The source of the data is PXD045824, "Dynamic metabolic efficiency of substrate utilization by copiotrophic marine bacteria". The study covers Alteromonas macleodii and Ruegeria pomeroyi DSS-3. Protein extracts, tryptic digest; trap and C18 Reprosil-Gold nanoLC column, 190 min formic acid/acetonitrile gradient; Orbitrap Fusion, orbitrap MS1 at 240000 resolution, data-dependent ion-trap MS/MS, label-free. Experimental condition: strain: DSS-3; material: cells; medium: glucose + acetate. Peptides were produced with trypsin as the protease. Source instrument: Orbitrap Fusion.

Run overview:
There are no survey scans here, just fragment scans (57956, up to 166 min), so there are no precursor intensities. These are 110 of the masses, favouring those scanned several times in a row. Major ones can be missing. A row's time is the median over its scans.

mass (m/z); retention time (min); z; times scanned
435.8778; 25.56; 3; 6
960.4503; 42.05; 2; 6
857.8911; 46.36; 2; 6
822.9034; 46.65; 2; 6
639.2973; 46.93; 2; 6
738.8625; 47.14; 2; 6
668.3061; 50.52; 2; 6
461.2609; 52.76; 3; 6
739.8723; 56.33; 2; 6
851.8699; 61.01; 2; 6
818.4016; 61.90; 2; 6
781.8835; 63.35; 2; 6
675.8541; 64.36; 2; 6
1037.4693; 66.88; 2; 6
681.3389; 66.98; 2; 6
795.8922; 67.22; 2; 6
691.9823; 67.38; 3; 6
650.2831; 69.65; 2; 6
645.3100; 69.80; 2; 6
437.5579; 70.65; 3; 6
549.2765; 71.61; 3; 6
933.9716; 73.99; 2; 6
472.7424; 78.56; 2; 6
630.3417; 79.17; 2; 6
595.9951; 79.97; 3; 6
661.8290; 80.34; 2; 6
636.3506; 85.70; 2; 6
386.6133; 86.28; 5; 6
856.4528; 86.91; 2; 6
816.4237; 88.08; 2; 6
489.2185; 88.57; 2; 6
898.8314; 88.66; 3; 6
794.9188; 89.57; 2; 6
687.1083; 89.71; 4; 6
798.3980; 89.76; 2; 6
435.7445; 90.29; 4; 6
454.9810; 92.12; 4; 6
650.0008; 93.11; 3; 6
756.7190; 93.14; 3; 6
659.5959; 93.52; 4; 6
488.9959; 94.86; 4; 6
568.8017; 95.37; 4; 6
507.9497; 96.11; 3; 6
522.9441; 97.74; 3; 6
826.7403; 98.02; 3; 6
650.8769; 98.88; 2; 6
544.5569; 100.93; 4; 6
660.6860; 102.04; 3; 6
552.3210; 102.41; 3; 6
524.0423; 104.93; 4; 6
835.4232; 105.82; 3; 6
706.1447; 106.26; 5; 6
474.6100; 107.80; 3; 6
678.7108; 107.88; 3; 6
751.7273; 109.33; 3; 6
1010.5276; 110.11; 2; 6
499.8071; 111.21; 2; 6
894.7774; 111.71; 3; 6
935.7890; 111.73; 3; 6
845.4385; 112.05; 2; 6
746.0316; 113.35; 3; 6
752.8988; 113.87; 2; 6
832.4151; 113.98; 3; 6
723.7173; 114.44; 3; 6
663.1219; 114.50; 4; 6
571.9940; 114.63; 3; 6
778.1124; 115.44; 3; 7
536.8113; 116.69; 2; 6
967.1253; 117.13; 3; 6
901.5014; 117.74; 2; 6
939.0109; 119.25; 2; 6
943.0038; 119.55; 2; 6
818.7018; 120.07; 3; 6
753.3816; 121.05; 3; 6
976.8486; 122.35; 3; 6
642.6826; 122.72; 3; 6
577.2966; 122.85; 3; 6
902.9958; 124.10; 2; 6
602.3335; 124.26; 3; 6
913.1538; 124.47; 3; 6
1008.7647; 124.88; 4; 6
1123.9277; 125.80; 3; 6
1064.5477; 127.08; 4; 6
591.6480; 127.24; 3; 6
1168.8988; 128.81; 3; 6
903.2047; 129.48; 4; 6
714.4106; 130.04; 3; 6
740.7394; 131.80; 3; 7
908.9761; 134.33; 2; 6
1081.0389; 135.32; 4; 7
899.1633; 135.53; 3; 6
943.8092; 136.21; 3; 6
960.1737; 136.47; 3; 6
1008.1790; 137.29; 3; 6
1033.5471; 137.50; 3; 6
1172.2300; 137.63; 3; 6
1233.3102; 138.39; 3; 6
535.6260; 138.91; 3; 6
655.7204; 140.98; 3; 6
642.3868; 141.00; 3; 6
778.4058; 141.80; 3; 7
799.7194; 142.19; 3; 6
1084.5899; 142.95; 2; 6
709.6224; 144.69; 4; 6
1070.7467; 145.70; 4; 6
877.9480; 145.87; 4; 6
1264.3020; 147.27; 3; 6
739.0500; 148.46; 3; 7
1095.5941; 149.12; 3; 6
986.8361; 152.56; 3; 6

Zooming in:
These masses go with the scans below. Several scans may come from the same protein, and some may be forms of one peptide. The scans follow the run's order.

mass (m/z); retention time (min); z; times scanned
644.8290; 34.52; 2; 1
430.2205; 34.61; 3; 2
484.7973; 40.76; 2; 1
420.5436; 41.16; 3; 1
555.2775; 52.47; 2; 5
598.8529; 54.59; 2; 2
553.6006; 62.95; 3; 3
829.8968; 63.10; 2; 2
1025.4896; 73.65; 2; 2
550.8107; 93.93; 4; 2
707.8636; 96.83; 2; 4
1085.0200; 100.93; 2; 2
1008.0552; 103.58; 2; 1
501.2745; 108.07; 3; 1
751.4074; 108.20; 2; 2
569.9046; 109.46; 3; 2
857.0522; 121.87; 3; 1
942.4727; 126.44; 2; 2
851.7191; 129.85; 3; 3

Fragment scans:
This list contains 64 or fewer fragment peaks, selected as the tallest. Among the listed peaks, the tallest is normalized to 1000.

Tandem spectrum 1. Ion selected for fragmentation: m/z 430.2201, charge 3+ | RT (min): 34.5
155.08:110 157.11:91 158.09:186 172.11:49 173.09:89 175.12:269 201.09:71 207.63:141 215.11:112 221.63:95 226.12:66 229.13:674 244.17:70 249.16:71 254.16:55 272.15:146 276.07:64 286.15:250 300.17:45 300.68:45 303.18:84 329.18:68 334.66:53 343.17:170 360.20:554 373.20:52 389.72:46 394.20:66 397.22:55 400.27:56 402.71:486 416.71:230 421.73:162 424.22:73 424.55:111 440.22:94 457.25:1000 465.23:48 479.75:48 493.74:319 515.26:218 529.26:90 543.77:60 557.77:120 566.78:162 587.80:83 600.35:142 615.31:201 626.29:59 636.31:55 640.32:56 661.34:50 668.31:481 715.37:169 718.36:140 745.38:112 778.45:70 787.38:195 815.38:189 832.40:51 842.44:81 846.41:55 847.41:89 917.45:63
Ions assigned: y1+ +R 175.12 | y3+ +AG 303.18 | y4+ +G 360.20 | y5+ +P 457.25 | y5++ 229.13 | y7+ +GF 661.34 | y8+ +G 718.36 | y9+ +E 847.41 | y11++ +RE 566.78 | b2++ +RR 157.11 | b3++ +E 221.63 | b4++ +E 286.15 | b6++ +GG 343.17 | b7+ +F 832.40 | b7++ 416.71 | b8++ +P 465.23 | b9++ +G 493.74 | b10++ +A 529.26 | b11++ +G 557.77 | y1-NH3+ 158.09 | y2-NH3+ 215.11 | y5-NH3+ 440.22 | b6-NH3+ 668.31 | b6-NH3++ 334.66 | b7-NH3+ 815.38 | prec-H2O+++ 424.22 | prec-NH3+++ 424.55 | int(PG) 155.08 | int(PGA) 226.12
Suggested sequence: RREEGGFPGAGR
ID confidence: confident
From: aminomethyltransferase (gcvT, Q5LLH0)
Probably co-isolated: IKEAMDAERPK [z=3] - y2+ 244.17 | y3+ 400.27 | y5+ 600.35 | y6+ 715.37 | y7+ 846.41 | y8+ 917.45

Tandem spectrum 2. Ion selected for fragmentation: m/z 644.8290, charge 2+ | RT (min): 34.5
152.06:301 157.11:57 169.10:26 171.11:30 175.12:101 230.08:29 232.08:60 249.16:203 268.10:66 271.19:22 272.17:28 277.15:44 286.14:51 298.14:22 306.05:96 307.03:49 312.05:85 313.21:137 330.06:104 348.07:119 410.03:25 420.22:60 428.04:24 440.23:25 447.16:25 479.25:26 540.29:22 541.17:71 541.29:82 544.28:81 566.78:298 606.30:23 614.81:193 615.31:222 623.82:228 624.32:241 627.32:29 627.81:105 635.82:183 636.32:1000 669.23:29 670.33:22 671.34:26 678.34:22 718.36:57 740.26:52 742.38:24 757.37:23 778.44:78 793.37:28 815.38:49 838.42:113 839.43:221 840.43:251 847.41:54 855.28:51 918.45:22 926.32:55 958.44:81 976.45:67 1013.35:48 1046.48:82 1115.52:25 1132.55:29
The same neutral mass as scan 1, at another charge and at about the same time. Shared peaks include scan 1's y1+, y8+, y9+ and y11++.
Ions assigned: y1+ +R 175.12 | y8+ 718.36 | y9+ +E 847.41 | y10+ +E 976.45 | y11+ +R 1132.55 | y11++ 566.78 | b2+ +RR 313.21 | y1-H2O+ 157.11 | y5-NH3+ 440.23 | y10-H2O+ 958.44 | y11-NH3+ 1115.52 | b7-NH3+ 815.38 | prec-H2O++ 635.82 | prec-NH3++ 636.32
Suggested sequence: RREEGGFPGAGR
ID confidence: probable
From: aminomethyltransferase (gcvT, Q5LLH0)

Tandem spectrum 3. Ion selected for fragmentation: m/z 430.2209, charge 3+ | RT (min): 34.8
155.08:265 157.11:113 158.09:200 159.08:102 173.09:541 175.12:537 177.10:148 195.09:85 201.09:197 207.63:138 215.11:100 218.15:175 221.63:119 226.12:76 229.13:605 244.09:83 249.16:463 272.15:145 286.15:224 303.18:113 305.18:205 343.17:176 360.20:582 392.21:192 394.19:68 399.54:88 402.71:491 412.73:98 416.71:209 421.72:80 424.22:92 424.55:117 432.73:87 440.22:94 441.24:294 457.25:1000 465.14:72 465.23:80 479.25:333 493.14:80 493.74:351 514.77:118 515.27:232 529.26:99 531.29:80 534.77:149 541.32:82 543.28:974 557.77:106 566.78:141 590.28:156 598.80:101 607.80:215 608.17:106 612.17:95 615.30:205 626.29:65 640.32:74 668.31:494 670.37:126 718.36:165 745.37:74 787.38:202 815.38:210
Same precursor as scan 1 and at about the same time. Recurring here: scan 1's b11++, y1+, y3+, y4+, y5+, y5++, y8+ and y11++.
Ions assigned: y1+ +R 175.12 | y3+ +AG 303.18 | y4+ +G 360.20 | y5+ +P 457.25 | y5++ 229.13 | y8+ +GGF 718.36 | y11++ +REE 566.78 | b2++ +RR 157.11 | b3++ +E 221.63 | b4++ +E 286.15 | b6++ +GG 343.17 | b7++ +F 416.71 | b8++ +P 465.23 | b9++ +G 493.74 | b10++ +A 529.26 | b11++ +G 557.77 | y1-NH3+ 158.09 | y2-NH3+ 215.11 | y5-NH3+ 440.22 | b6-NH3+ 668.31 | b7-NH3+ 815.38 | prec-H2O+++ 424.22 | prec-NH3+++ 424.55 | int(PG) 155.08 | int(PGA) 226.12 | int(EGG) 244.09
Suggested sequence: RREEGGFPGAGR
ID confidence: confident
From: aminomethyltransferase (gcvT, Q5LLH0)

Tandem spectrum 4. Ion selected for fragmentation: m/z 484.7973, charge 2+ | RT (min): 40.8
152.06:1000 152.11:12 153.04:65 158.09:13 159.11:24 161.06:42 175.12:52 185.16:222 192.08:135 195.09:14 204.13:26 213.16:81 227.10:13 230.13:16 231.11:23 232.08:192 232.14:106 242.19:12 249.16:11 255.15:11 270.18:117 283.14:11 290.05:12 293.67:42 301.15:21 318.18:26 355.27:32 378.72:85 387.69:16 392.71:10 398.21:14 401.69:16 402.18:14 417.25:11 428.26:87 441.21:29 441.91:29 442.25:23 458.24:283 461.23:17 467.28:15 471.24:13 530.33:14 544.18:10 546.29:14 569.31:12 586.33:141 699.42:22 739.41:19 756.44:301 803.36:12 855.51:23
Ions assigned: y1+ +R 175.12 | y2+ +G 232.14 | y4+ +PE 458.24 | y5+ +K 586.33 | y5++ 293.67 | y6+ +I 699.42 | y7+ +G 756.44 | y7++ 378.72 | y8+ +V 855.51 | y8++ 428.26 | b2+ +LV 213.16 | b3+ +G 270.18 | y1-NH3+ 158.09 | y4-NH3+ 441.21 | y5-NH3+ 569.31 | y7-NH3+ 739.41 | a2+ 185.16 | a3+ 242.19 | int(PE) 227.10
Suggested sequence: LVGIKPEGR
ID confidence: confident
From: aminomethyltransferase (gcvT, Q5LLH0)

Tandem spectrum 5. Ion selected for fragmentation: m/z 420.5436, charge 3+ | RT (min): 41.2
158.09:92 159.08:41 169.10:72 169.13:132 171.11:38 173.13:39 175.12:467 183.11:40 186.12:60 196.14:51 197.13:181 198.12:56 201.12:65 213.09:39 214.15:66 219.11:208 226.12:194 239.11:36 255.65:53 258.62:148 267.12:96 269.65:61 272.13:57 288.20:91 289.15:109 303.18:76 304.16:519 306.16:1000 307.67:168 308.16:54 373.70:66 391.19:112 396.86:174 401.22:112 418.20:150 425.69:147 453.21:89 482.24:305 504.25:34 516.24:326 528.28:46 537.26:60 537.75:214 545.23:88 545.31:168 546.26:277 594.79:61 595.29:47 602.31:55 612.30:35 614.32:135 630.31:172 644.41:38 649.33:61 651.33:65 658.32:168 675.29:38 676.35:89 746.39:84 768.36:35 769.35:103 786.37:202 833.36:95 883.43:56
Ions assigned: y1+ +R 175.12 | y2+ +M 306.16 | y4++ +RD 289.15 | y7++ +SAD 425.69 | y8++ +I 482.24 | y9++ +Q 546.26 | y10++ +P 594.79 | y10+++ 396.86 | b2+ +AP 169.10 | y1-NH3+ 158.09 | y5-NH3+ 675.29 | y7-NH3+ 833.36 | y9-H2O++ 537.26 | y9-NH3++ 537.75 | prec++ 630.31 | int(PQISAD) 612.30
Suggested sequence: APQISADRDMR
ID confidence: confident
From: DUF1499 domain-containing protein (SPO2463, Q5LQM5)

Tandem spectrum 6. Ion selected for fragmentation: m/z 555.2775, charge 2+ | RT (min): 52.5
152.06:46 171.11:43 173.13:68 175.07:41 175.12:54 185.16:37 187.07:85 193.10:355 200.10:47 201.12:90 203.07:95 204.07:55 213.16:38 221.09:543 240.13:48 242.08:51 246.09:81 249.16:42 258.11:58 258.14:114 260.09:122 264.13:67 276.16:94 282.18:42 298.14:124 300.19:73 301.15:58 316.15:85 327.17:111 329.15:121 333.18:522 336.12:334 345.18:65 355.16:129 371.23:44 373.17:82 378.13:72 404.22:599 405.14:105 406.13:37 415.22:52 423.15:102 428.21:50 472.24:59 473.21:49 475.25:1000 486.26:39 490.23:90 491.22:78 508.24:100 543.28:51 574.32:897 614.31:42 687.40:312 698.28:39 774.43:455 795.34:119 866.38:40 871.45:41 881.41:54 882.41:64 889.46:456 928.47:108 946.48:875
Ions assigned: y2+ +EK 276.16 | y3+ +G 333.18 | y4+ +A 404.22 | y5+ +A 475.25 | y6+ +V 574.32 | y7+ +L 687.40 | y8+ +S 774.43 | y9+ +D 889.46 | y10+ +G 946.48 | b2+ +YG 221.09 | b3+ +D 336.12 | b4+ +S 423.15 | y2-H2O+ 258.14 | y3-NH3+ 316.15 | y9-H2O+ 871.45 | y10-H2O+ 928.47 | b4-H2O+ 405.14 | a2+ 193.10 | int(VA) 171.11 | int(SL-CO) 173.13 | int(DS-CO) 175.07 | int(LV-CO) 185.16 | int(GE) 187.07 | int(AAG) 200.10 | int(SL) 201.12 | int(DS) 203.07 | int(LV) 213.16 | int(GDS-H2O) 242.08 | int(AGE) 258.11 | int(GDS) 260.09 | int(SLV-H2O) 282.18 | int(SLV) 300.19 | int(AAGE) 329.15 | int(SLVA) 371.23 | int(GDSL) 373.17 | int(DSLV) 415.22
Suggested sequence: YGDSLVAAGEK
ID confidence: confident
From: Cytochrome c family protein (SPO0130, Q5LWT7)

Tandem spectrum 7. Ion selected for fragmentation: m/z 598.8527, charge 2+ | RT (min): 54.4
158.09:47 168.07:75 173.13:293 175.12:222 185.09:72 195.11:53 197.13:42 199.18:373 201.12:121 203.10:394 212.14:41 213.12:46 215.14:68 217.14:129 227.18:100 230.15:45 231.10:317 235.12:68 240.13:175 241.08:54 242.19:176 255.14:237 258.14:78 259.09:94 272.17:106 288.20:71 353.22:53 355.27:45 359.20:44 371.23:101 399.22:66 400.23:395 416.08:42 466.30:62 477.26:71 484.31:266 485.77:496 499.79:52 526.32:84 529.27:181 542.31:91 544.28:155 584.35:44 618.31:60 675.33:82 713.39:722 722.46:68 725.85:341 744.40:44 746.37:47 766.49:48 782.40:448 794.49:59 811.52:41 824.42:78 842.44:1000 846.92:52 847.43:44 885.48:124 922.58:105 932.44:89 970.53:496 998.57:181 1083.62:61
Ions assigned: y1+ +R 175.12 | y2+ +P 272.17 | y4+ +GA 400.23 | y5+ +E 529.27 | y7+ +IA 713.39 | y8+ +E 842.44 | y9+ +K 970.53 | y9++ 485.77 | y10+ +L 1083.62 | y10++ 542.31 | b2+ +IL 227.18 | b3+ +K 355.27 | b4+ +E 484.31 | y1-NH3+ 158.09 | y2-NH3+ 255.14 | y8-H2O+ 824.42 | y9-NH3++ 477.26 | b4-H2O+ 466.30 | a2+ 199.18 | int(KE-CO) 230.15 | int(KE-H2O) 240.13 | int(LK) 242.19 | int(KE) 258.14 | int(LKE-H2O) 353.22 | int(LKE) 371.23
Suggested sequence: ILKEIAEGAPR
ID confidence: confident
From: aminomethyltransferase (gcvT, Q5LLH0)
Probably co-isolated: SLLNRPLKEE [z=2] - b2+ 201.12 | b5+ 584.35 | b7+ 794.49 | y7+ 885.48 | b8+ 922.58 | y8+ 998.57

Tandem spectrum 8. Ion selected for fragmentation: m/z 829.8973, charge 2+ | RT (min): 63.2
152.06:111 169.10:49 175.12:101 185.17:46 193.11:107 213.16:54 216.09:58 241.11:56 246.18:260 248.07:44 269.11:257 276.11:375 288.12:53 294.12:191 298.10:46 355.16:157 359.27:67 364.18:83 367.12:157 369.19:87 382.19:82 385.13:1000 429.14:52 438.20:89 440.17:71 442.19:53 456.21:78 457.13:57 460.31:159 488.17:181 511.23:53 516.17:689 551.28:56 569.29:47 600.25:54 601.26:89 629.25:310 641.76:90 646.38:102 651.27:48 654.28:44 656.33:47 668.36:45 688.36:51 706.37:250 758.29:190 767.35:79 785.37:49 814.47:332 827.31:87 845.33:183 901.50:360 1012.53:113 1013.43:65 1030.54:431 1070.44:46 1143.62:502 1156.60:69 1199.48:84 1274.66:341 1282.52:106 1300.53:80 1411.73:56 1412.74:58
Ions assigned: y2+ +VK 246.18 | y3+ +I 359.27 | y4+ +T 460.31 | y6+ +GE 646.38 | y8+ +PA 814.47 | y9+ +S 901.50 | y10+ +E 1030.54 | y11+ +I 1143.62 | y12+ +M 1274.66 | y13+ +H 1411.73 | y13++ 706.37 | b2+ +SC(cam) 248.07 | b3+ +H 385.13 | b4+ +M 516.17 | b5+ +I 629.25 | b6+ +E 758.29 | b7+ +S 845.33 | b10+ +PAG 1070.44 | b11+ +E 1199.48 | b11++ 600.25 | b12+ +T 1300.53 | y10-H2O+ 1012.53 | b3-H2O+ 367.12 | b7-H2O+ 827.31 | b12-H2O+ 1282.52 | b12-H2O++ 641.76 | a4+ 488.17 | a5+ 601.26 | int(PA) 169.10 | int(IV-CO) 185.17 | int(IV) 213.16 | int(HM-CO) 241.11 | int(HM) 269.11 | int(GET) 288.12 | int(C(cam)H) 298.10 | int(PAGE) 355.16 | int(HMI) 382.19 | int(C(cam)HM) 429.14 | int(PAGET) 456.21 | int(HMIE) 511.23 | int(PAGETI) 569.29 | y13+ isotope 1412.74
Suggested sequence: SC(cam)HMIESPAGETIVK
ID confidence: confident
From: Cytochrome c family protein (SPO0130, Q5LWT7)

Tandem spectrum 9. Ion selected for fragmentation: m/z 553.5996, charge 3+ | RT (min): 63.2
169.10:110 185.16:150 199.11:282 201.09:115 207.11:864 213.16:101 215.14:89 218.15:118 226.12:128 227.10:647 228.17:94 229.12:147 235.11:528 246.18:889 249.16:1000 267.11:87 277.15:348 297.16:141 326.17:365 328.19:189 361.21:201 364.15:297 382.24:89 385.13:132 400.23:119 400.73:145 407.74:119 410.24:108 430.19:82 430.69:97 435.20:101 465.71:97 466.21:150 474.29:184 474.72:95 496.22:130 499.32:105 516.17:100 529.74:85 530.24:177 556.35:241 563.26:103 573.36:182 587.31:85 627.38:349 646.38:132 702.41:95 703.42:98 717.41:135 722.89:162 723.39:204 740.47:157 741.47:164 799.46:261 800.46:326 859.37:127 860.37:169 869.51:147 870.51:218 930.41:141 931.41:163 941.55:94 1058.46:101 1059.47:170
Same neutral mass as scan 8, in a different charge state and at about the same time. Recurring here: scan 8's b3+, b4+, y2+ and y6+.
Ions assigned: y2+ +VK 246.18 | y6+ 646.38 | y7+ +A 717.41 | y8++ +P 407.74 | b3+ +SC(cam)H 385.13 | b4+ +M 516.17 | y2-H2O+ 228.17
Suggested sequence: SC(cam)HMIESPAGETIVK
ID confidence: probable
From: Cytochrome c family protein (SPO0130, Q5LWT7)

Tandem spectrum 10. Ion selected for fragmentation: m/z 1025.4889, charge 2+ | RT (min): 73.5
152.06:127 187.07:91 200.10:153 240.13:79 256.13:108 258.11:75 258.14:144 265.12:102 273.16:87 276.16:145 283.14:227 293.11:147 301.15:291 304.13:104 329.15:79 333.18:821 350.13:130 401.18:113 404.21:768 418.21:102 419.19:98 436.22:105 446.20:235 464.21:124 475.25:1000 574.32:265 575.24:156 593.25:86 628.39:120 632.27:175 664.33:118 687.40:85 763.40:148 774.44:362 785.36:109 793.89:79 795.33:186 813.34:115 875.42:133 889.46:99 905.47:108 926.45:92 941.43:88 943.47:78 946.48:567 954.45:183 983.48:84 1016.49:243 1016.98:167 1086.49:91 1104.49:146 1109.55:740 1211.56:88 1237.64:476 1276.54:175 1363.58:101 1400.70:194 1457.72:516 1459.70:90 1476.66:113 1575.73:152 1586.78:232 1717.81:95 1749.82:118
Compared with scan 6, the neutral mass is about 940.42 Da heavier. Shared peaks include that scan's y3+, y4+, y5+, y6+, y7+, y8+, y9+ and y10+. Moved by the same mass: scan 6's b3+ to 1276.54 (b12+ here), b4+ to 1363.58 (b13+ here).
Ions assigned: y2+ +EK 276.16 | y3+ +G 333.18 | y4+ +A 404.21 | y5+ +A 475.25 | y6+ +V 574.32 | y7+ +L 687.40 | y8+ +S 774.44 | y9+ +D 889.46 | y10+ +G 946.48 | y11+ +Y 1109.55 | y12+ +K 1237.64 | y13+ +Y 1400.70 | y14+ +G 1457.72 | y15+ +E 1586.78 | y15++ 793.89 | y16+ +Y 1749.82 | y16++ 875.42 | y18++ +GT 954.45 | b3+ +AAG 200.10 | b4+ +T 301.15 | b5+ +Y 464.21 | b6+ +E 593.25 | b8+ +GY 813.34 | b9+ +K 941.43 | b10+ +Y 1104.49 | b12+ +GD 1276.54 | b13+ +S 1363.58 | b14+ +L 1476.66 | b15+ +V 1575.73 | b17+ +AA 1717.81 | y2-H2O+ 258.14 | b4-H2O+ 283.14 | b5-H2O+ 446.20 | b6-H2O+ 575.24 | b7-H2O+ 632.27 | b8-H2O+ 795.33 | b10-H2O+ 1086.49 | a4+ 273.16 | a5+ 436.22 | prec-H2O++ 1016.49 | prec-NH3++ 1016.98 | int(EG) 187.07 | int(AGE) 258.11 | int(TY) 265.12 | int(YE) 293.11 | int(AAGE) 329.15 | int(YEG) 350.13
Suggested sequence: AAGTYEGYKYGDSLVAAGEK
ID confidence: confident
From: Cytochrome c family protein (SPO0130, Q5LWT7)

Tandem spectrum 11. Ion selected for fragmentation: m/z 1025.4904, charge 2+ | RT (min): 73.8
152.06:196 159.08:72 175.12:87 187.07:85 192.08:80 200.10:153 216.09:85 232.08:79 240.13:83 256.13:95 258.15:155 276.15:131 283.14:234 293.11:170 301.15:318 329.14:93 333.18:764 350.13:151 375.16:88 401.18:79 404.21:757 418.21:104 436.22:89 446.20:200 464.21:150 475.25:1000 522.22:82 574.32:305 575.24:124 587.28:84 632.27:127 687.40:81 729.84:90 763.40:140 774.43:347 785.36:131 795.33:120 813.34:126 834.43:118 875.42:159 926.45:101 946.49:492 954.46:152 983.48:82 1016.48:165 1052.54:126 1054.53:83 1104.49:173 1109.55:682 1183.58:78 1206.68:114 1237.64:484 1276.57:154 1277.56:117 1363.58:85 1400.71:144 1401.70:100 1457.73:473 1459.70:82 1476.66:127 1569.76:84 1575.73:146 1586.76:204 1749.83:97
Same precursor as scan 10 and at about the same time. Shared peaks include that scan's y11+, y12+, y13+, y14+, y15+, y16+, y16++ and y18++.
Ions assigned: y2+ +EK 276.15 | y3+ +G 333.18 | y4+ +A 404.21 | y5+ +A 475.25 | y6+ +V 574.32 | y7+ +L 687.40 | y8+ +S 774.43 | y10+ +GD 946.49 | y11+ +Y 1109.55 | y12+ +K 1237.64 | y13+ +Y 1400.71 | y14+ +G 1457.73 | y15+ +E 1586.76 | y16+ +Y 1749.83 | y16++ 875.42 | y18++ +GT 954.46 | b3+ +AAG 200.10 | b4+ +T 301.15 | b5+ +Y 464.21 | b8+ +EGY 813.34 | b10+ +KY 1104.49 | b13+ +GDS 1363.58 | b14+ +L 1476.66 | b15+ +V 1575.73 | y2-H2O+ 258.15 | y15-NH3+ 1569.76 | b4-H2O+ 283.14 | b5-H2O+ 446.20 | b6-H2O+ 575.24 | b7-H2O+ 632.27 | b8-H2O+ 795.33 | a5+ 436.22 | prec-H2O++ 1016.48 | int(GT) 159.08 | int(EG) 187.07 | int(YE) 293.11 | int(AAGE) 329.14 | int(YEG) 350.13
Suggested sequence: AAGTYEGYKYGDSLVAAGEK
ID confidence: confident
From: Cytochrome c family protein (SPO0130, Q5LWT7)

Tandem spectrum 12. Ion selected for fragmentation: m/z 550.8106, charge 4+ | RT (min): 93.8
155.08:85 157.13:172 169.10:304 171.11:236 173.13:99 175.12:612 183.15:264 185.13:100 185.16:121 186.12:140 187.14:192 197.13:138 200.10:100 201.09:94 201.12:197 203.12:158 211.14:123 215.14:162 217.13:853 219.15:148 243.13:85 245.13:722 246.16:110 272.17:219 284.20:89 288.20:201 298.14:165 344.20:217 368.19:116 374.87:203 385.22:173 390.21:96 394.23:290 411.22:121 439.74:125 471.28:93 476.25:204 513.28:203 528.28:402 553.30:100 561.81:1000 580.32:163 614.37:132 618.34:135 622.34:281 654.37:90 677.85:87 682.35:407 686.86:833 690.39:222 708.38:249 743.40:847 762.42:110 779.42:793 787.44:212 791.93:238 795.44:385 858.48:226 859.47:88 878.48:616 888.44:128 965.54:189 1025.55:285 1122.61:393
Ions assigned: y1+ +R 175.12 | y4+ +NYK 580.32 | y5+ +Q 708.38 | y6+ +A 779.42 | y6++ 390.21 | y7+ +V 878.48 | y7++ 439.74 | y8+ +F 1025.55 | y8++ 513.28 | y9+ +P 1122.61 | y9++ 561.81 | y9+++ 374.87 | y10++ +L 618.34 | b2+ +GK 186.12 | b4+ +AQ 385.22 | b7+ +PAE 682.35 | b8+ +I 795.44 | b10+ +VA 965.54 | y9-NH3++ 553.30 | b2-NH3+ 169.10 | b4-NH3+ 368.19 | b17-NH3++ 859.47 | int(AL-CO) 157.13 | int(VA) 171.11 | int(LP-CO) 183.15 | int(AL) 185.13 | int(AQ) 200.10 | int(AE) 201.09 | int(LP) 211.14 | int(EI-CO) 215.14 | int(PF-CO) 217.13 | int(EI) 243.13 | int(PF) 245.13 | int(IVA) 284.20 | int(PAE) 298.14 | int(PFV) 344.20 | int(PAEI) 411.22
Suggested sequence: GKAQPAEIVALPFVAQNYKR
ID confidence: confident
From: aminomethyltransferase (gcvT, Q5LLH0)

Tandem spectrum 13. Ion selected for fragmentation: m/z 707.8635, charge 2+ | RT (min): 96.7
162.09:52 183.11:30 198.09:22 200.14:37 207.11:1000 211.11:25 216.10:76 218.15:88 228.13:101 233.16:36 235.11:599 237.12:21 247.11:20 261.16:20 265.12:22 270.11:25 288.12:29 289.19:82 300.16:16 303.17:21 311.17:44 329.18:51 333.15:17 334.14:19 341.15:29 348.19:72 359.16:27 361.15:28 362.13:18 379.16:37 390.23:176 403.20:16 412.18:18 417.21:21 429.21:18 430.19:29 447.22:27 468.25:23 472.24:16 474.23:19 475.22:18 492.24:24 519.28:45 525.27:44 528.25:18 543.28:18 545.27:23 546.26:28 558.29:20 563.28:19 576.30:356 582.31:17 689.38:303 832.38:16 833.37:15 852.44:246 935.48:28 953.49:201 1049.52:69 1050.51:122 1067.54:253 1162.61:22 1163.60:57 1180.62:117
Ions assigned: y2+ +AK 218.15 | y3+ +A 289.19 | y4+ +T 390.23 | y5+ +E 519.28 | y6+ +G 576.30 | y7+ +L 689.38 | y8+ +Y 852.44 | y9+ +T 953.49 | y10+ +N 1067.54 | y11+ +L 1180.62 | b2+ +SF 235.11 | b3+ +L 348.19 | b5+ +NT 563.28 | y2-H2O+ 200.14 | y6-H2O+ 558.29 | y9-H2O+ 935.48 | y9-H2O++ 468.25 | y10-H2O+ 1049.52 | y10-NH3+ 1050.51 | y10-H2O++ 525.27 | y11-H2O+ 1162.61 | y11-NH3+ 1163.60 | b5-H2O+ 545.27 | b5-NH3+ 546.26 | a2+ 207.11 | int(NT-H2O) 198.09 | int(NT) 216.10 | int(LN) 228.13 | int(FL-CO) 233.16 | int(TY-CO) 237.12 | int(TY-H2O) 247.11 | int(FL) 261.16 | int(TY) 265.12 | int(GET-H2O) 270.11 | int(GET) 288.12 | int(LGE) 300.16 | int(LNT-H2O) 311.17 | int(LNT) 329.18 | int(GETA) 359.16 | int(NTY-H2O) 361.15 | int(NTY) 379.16 | int(LNTY) 492.24
Suggested sequence: SFLNTYLGETAAK
ID confidence: confident
From: Cytochrome c family protein (SPO0130, Q5LWT7)

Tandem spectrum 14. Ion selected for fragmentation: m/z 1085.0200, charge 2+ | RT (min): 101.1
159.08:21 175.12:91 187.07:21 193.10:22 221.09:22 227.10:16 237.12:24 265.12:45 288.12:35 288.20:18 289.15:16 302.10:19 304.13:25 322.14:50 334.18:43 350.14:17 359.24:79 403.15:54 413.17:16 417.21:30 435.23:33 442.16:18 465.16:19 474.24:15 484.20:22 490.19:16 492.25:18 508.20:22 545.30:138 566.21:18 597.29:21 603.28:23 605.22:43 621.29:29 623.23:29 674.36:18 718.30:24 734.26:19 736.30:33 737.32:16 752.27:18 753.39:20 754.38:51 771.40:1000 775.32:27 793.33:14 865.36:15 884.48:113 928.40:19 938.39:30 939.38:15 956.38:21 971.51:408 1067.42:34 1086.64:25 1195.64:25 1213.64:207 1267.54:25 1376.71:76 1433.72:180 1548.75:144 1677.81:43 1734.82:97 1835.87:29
Ions assigned: y1+ +R 175.12 | y2+ +I 288.20 | y3+ +A 359.24 | y5+ +GE 545.30 | y7+ +PE 771.40 | y8+ +I 884.48 | y9+ +S 971.51 | y11+ +EI 1213.64 | y12+ +Y 1376.71 | y13+ +G 1433.72 | y14+ +D 1548.75 | y16+ +GE 1734.82 | y17+ +T 1835.87 | b3+ +LGY 334.18 | b4+ +T 435.23 | b5+ +G 492.25 | b6+ +E 621.29 | b8+ +DG 793.33 | y7-H2O+ 753.39 | y7-NH3+ 754.38 | y11-H2O+ 1195.64 | b4-H2O+ 417.21 | b5-H2O+ 474.24 | b6-H2O+ 603.28 | b7-H2O+ 718.30 | b8-H2O+ 775.32 | b9-H2O+ 938.39 | b12-H2O+ 1267.54 | int(TG) 159.08 | int(GE) 187.07 | int(GY-CO) 193.10 | int(GY) 221.09 | int(PE) 227.10 | int(YT-CO) 237.12 | int(YT) 265.12 | int(TGE) 288.12 | int(GED) 302.10 | int(GYT-H2O) 304.13 | int(GYT) 322.14 | int(GYE) 350.14 | int(TGED) 403.15 | int(PEGE) 413.17 | int(EDGY) 465.16 | int(PEGEA) 484.20 | int(PEGEAI) 597.29
Suggested sequence: LGYTGEDGYEISIPEGEAIR
ID confidence: confident
From: aminomethyltransferase (gcvT, Q5LLH0)

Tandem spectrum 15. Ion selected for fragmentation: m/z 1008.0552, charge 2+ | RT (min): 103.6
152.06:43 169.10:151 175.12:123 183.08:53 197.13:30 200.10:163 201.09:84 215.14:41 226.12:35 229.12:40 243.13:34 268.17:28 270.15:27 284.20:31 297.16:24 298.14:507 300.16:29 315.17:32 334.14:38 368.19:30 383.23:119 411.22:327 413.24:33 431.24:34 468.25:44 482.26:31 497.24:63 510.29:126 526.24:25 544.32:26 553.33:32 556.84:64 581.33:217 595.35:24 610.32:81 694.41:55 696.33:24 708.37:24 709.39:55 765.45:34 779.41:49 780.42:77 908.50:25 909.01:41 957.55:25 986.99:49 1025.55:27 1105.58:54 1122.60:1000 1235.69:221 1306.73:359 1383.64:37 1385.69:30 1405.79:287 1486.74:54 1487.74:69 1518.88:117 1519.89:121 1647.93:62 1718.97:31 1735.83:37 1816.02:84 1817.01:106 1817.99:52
Against scan 12, the neutral mass is about 185.12 Da lighter. Shared peaks include that scan's y1+, y5+, y6+, y8+ and y9+. Shifted by that mass: scan 12's b4+ to 200.10 (b2+ here), b7+ to 497.24 (b5+ here), b8+ to 610.32 (b6+ here), b10+ to 780.42 (b8+ here).
Ions assigned: y1+ +R 175.12 | y5+ 708.37 | y6+ +A 779.41 | y8+ +FV 1025.55 | y9+ +P 1122.60 | y10+ +L 1235.69 | y11+ +A 1306.73 | y12+ +V 1405.79 | y13+ +I 1518.88 | y14+ +E 1647.93 | y15+ +A 1718.97 | y16+ +P 1816.02 | y16++ 908.50 | b2+ +AQ 200.10 | b3+ +P 297.16 | b4+ +A 368.19 | b5+ +E 497.24 | b6+ +I 610.32 | b7+ +V 709.39 | b8+ +A 780.42 | y9-NH3+ 1105.58 | b2-NH3+ 183.08 | int(PA) 169.10 | int(AE) 201.09 | int(EI-CO) 215.14 | int(QP) 226.12 | int(EI) 243.13 | int(IVA) 284.20 | int(PAE) 298.14 | int(PAEI) 411.22 | int(AEIV) 413.24 | int(PAEIV) 510.29 | int(PAEIVA) 581.33 | y16++ isotope 909.01 | y13+ isotope 1519.89
Suggested sequence: AQPAEIVALPFVAQNYKR
ID confidence: confident
From: aminomethyltransferase (gcvT, Q5LLH0)

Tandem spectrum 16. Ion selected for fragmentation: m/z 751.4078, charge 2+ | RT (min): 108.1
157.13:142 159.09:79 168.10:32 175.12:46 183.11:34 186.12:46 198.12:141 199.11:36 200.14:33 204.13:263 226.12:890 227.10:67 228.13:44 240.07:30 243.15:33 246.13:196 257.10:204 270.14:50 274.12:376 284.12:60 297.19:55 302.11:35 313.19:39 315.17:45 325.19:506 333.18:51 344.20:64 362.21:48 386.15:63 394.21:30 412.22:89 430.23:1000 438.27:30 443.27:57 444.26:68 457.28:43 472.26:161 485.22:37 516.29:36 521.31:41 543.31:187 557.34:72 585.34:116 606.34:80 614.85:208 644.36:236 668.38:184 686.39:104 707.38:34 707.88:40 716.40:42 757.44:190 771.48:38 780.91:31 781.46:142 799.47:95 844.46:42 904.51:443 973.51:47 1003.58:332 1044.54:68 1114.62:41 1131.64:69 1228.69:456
Ions assigned: y2+ +GK 204.13 | y3+ +E 333.18 | y4+ +P 430.23 | y5+ +L 543.31 | y6+ +T 644.36 | y7+ +L 757.44 | y8+ +F 904.51 | y9+ +V 1003.58 | y10+ +Q 1131.64 | y11+ +P 1228.69 | y11++ 614.85 | b2+ +LC(cam) 274.12 | y2-H2O+ 186.12 | y3-H2O+ 315.17 | y4-H2O+ 412.22 | y10-NH3+ 1114.62 | y11-NH3++ 606.34 | a2+ 246.13 | int(PQ-CO) 198.12 | int(PE-CO) 199.11 | int(QV-CO) 200.14 | int(PQ) 226.12 | int(PE) 227.10 | int(QV) 228.13 | int(PEG) 284.12 | int(PQV) 325.19 | int(FLT-H2O) 344.20 | int(FLT) 362.21 | int(C(cam)PQ) 386.15 | int(PQVF) 472.26 | int(C(cam)PQV) 485.22 | int(PQVFL) 585.34 | int(PQVFLT) 686.39
Suggested sequence: LC(cam)PQVFLTLPEGK
ID confidence: confident
From: aminomethyltransferase (gcvT, Q5LLH0)

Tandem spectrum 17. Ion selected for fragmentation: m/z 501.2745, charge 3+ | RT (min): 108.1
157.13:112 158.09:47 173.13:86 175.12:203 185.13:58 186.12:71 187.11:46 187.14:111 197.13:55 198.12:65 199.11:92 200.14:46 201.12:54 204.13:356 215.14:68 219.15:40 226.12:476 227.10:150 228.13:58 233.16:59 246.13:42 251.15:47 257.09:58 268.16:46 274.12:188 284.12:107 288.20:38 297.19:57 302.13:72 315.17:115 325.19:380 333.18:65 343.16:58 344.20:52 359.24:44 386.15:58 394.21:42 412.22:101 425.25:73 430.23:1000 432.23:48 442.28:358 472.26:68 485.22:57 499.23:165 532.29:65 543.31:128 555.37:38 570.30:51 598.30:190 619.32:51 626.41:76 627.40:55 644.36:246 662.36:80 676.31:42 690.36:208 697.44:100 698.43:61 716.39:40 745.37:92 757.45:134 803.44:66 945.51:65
Same neutral mass as scan 16, at another charge and at about the same time. The peaks in common include that scan's b2+, y2+, y3+, y4+, y5+, y6+ and y7+.
Ions assigned: y2+ +GK 204.13 | y3+ +E 333.18 | y4+ +P 430.23 | y5+ +L 543.31 | y6+ +T 644.36 | y7+ +L 757.45 | b2+ +LC(cam) 274.12 | b4+ +PQ 499.23 | b5+ +V 598.30 | b6+ +F 745.37 | y2-H2O+ 186.12 | y2-NH3+ 187.11 | y3-H2O+ 315.17 | y4-H2O+ 412.22 | a2+ 246.13 | a5+ 570.30 | int(PEG) 284.12 | int(PQV) 325.19 | int(C(cam)PQ) 386.15 | int(PQVF) 472.26 | int(C(cam)PQV) 485.22
Suggested sequence: LC(cam)PQVFLTLPEGK
ID confidence: confident
From: aminomethyltransferase (gcvT, Q5LLH0)

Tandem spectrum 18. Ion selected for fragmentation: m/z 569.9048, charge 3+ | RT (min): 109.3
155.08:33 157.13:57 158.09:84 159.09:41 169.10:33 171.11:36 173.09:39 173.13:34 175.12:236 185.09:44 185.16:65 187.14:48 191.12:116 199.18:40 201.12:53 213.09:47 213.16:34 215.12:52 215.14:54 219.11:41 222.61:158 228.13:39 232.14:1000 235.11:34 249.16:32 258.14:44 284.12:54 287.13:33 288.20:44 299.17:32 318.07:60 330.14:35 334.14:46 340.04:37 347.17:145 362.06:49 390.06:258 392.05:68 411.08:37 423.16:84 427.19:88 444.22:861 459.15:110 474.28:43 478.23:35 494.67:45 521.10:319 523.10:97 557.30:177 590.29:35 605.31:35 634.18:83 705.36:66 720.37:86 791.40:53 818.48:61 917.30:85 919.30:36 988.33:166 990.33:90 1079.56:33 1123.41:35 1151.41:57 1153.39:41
Ions assigned: nothing assigned
Suggested sequence: unassigned

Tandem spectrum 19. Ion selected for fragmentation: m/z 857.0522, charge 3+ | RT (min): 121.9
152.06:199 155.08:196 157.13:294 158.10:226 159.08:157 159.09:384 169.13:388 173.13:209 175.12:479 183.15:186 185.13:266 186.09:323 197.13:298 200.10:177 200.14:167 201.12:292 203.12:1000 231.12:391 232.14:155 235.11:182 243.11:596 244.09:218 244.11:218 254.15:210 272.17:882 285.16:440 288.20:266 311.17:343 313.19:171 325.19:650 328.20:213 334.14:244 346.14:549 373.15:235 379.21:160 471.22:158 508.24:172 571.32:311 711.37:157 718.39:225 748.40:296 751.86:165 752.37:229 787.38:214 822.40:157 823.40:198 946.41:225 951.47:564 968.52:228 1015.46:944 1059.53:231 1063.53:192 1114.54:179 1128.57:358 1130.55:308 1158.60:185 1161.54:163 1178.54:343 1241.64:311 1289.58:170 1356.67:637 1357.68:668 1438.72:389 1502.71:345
Ions assigned: y7+ 787.38 | y9+ +PM 1015.46 | y9++ 508.24 | y10+ +Y 1178.54 | y13+ +PVQ 1502.71 | y13++ 751.86 | b2+ +MV 231.12 | b3+ +D 346.14 | y9-CH4SO+ 951.47 | y10-CH4SO+ 1114.54 | a2+ 203.12 | int(PVQ) 325.19 | int(DFA) 334.14 | int(GWE) 373.15 | imm(W) 159.09
Suggested sequence: MVDFAGWEMPVQYPMGIM(ox)GEHK
ID confidence: probable
From: aminomethyltransferase (gcvT, Q5LLH0)

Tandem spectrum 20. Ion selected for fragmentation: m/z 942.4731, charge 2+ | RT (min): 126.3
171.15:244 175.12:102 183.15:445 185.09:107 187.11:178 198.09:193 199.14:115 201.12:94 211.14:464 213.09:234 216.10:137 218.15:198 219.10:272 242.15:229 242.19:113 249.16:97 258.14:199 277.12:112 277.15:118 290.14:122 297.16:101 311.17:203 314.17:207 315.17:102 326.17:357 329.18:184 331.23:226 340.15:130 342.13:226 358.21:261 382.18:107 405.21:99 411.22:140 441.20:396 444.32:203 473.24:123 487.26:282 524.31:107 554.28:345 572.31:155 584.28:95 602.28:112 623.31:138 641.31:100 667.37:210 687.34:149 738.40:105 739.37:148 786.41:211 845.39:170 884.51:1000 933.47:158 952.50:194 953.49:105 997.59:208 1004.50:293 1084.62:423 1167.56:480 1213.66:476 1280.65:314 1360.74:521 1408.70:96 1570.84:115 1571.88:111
Ions assigned: y2+ +AE 219.10 | y3+ +A 290.14 | b2+ +LK 242.19 | b6+ 572.31 | b7+ +D 687.34 | b8+ +V 786.41 | b9+ +F 933.47 | b10+ +A 1004.50 | b11+ +Y 1167.56 | b11++ 584.28 | b12+ +L 1280.65 | b13+ +Q 1408.70 | b14-H2O++ 739.37
Suggested sequence: LKSGGEDVFAYLQSVAAE
ID confidence: confident
From: Cytochrome c family protein (SPO0130, Q5LWT7)
Probably co-isolated: VVDPLFESLPDEVIIAK [z=2] - b2+ 199.14 | y2+ 218.15 | b3+ 314.17 | y3+ 331.23 | b4+ 411.22 | y4+ 444.32 | b5+ 524.31 | y8+ 884.51 | y9+ 997.59 | y10+ 1084.62 | y11+ 1213.66 | y12+ 1360.74

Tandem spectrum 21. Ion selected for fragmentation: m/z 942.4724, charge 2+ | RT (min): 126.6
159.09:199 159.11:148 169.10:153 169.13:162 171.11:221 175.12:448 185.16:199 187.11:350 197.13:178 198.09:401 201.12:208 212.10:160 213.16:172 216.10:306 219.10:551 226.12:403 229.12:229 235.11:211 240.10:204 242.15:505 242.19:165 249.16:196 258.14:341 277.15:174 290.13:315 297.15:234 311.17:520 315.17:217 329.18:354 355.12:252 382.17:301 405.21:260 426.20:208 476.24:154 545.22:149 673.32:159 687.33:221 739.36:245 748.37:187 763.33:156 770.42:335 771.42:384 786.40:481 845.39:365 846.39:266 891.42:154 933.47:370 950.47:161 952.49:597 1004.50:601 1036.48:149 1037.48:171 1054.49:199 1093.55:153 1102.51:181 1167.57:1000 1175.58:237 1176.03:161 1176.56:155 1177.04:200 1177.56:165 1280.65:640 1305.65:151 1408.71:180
Same precursor as scan 20 and at about the same time. Shared peaks include scan 20's b8+, b9+, b10+, b11+, b12+, b13+, y2+ and y3+.
Ions assigned: y2+ +AE 219.10 | y3+ +A 290.13 | y5+ +SV 476.24 | b2+ +LK 242.19 | b7+ 687.33 | b8+ +V 786.40 | b9+ +F 933.47 | b10+ +A 1004.50 | b11+ +Y 1167.57 | b12+ +L 1280.65 | b13+ +Q 1408.71 | b14++ +S 748.37 | b14-H2O++ 739.36 | int(VAA) 242.15 | int(SVA) 258.14 | int(QSV-H2O) 297.15 | int(LQS-H2O) 311.17 | int(QSV) 315.17 | int(LQS) 329.18 | int(FAY) 382.17 | int(YLQ) 405.21
Suggested sequence: LKSGGEDVFAYLQSVAAE
ID confidence: confident
From: Cytochrome c family protein (SPO0130, Q5LWT7)

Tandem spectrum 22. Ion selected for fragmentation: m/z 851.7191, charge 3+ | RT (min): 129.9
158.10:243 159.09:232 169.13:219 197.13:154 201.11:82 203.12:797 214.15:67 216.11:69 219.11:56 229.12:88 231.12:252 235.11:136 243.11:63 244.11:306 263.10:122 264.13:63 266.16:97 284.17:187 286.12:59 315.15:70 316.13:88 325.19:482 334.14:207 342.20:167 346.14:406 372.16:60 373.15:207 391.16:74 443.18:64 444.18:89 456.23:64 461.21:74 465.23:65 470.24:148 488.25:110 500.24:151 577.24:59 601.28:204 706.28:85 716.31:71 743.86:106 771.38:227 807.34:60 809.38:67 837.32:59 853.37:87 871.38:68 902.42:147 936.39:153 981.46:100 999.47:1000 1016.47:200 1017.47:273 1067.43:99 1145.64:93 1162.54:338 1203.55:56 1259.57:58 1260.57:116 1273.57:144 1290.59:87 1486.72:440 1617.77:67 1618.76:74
Compared with scan 19, this peptide measures about 16.00 Da lighter. The peaks in common include that scan's b2+ and b3+. Moved by the same mass, divided by the ion's charge: that scan's y7+ to 771.38, y9+ to 999.47, y9++ to 500.24, y10+ to 1162.54, y13+ to 1486.72.
Ions assigned: y2+ +HK 284.17 | y4+ +GE 470.24 | y5+ +M 601.28 | y7+ +GI 771.38 | y8+ +M 902.42 | y9+ +P 999.47 | y9++ 500.24 | y10+ +Y 1162.54 | y11+ +Q 1290.59 | y13+ +PV 1486.72 | y13++ 743.86 | y14+ +M 1617.77 | y14++ 809.38 | b2+ +MV 231.12 | b3+ +D 346.14 | b7+ 807.34 | b8+ +E 936.39 | b9+ +M 1067.43 | y2-H2O+ 266.16 | y9-H2O+ 981.46 | y11-NH3+ 1273.57 | a2+ 203.12 | int(PV-CO) 169.13 | int(PV) 197.13 | int(GW-CO) 216.11 | int(FA) 219.11 | int(DF-CO) 235.11 | int(GW) 244.11 | int(DF) 263.10 | int(AGW) 315.15 | int(WE) 316.13 | int(PVQ) 325.19 | int(DFA) 334.14 | int(GWE) 373.15 | int(DFAG) 391.16 | int(AGWE) 444.18 | int(MPVQ) 456.23 | int(PVQY) 488.25 | imm(W) 159.09
Suggested sequence: MVDFAGWEMPVQYPMGIMGEHK
ID confidence: confident
From: aminomethyltransferase (gcvT, Q5LLH0)

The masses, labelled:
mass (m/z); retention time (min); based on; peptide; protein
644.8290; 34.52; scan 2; RREEGGFPGAGR; gcvT
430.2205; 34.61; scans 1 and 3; RREEGGFPGAGR; gcvT
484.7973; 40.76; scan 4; LVGIKPEGR; gcvT
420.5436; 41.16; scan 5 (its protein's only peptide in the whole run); APQISADRDMR; DUF1499 domain-containing protein (Q5LQM5) (rests on one peptide)
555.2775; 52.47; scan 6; YGDSLVAAGEK; Cytochrome c family protein (Q5LWT7)
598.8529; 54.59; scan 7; ILKEIAEGAPR; gcvT
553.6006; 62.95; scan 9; SC(cam)HMIESPAGETIVK; Cytochrome c family protein (Q5LWT7)
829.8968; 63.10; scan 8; SC(cam)HMIESPAGETIVK; Cytochrome c family protein (Q5LWT7)
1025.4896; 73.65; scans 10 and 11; AAGTYEGYKYGDSLVAAGEK; Cytochrome c family protein (Q5LWT7)
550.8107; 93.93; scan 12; GKAQPAEIVALPFVAQNYKR; gcvT
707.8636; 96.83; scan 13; SFLNTYLGETAAK; Cytochrome c family protein (Q5LWT7)
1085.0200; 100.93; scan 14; LGYTGEDGYEISIPEGEAIR; gcvT
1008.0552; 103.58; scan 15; AQPAEIVALPFVAQNYKR; gcvT
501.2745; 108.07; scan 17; LC(cam)PQVFLTLPEGK; gcvT
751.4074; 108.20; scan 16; LC(cam)PQVFLTLPEGK; gcvT
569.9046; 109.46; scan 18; no label; -
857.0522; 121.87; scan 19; MVDFAGWEMPVQYPMGIM(ox)GEHK; gcvT
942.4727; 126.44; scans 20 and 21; LKSGGEDVFAYLQSVAAE; Cytochrome c family protein (Q5LWT7)
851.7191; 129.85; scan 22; MVDFAGWEMPVQYPMGIMGEHK; gcvT

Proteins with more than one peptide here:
- Scans 1, 2, 3, 4, 7, 12, 14, 15, 16, 17, 19 and 22: 8 peptides of aminomethyltransferase (gcvT, Q5LLH0). These scans cover residues 21-42, 73-85, 186-205, 259-281, 283-291 and 346-365 of its 365 residues.
- Scans 6, 8, 9, 10, 11, 13, 20 and 21: 5 peptides of Cytochrome c family protein (SPO0130, Q5LWT7). These scans cover residues 35-49, 64-83, 101-113 and 120-137 of its 137 residues.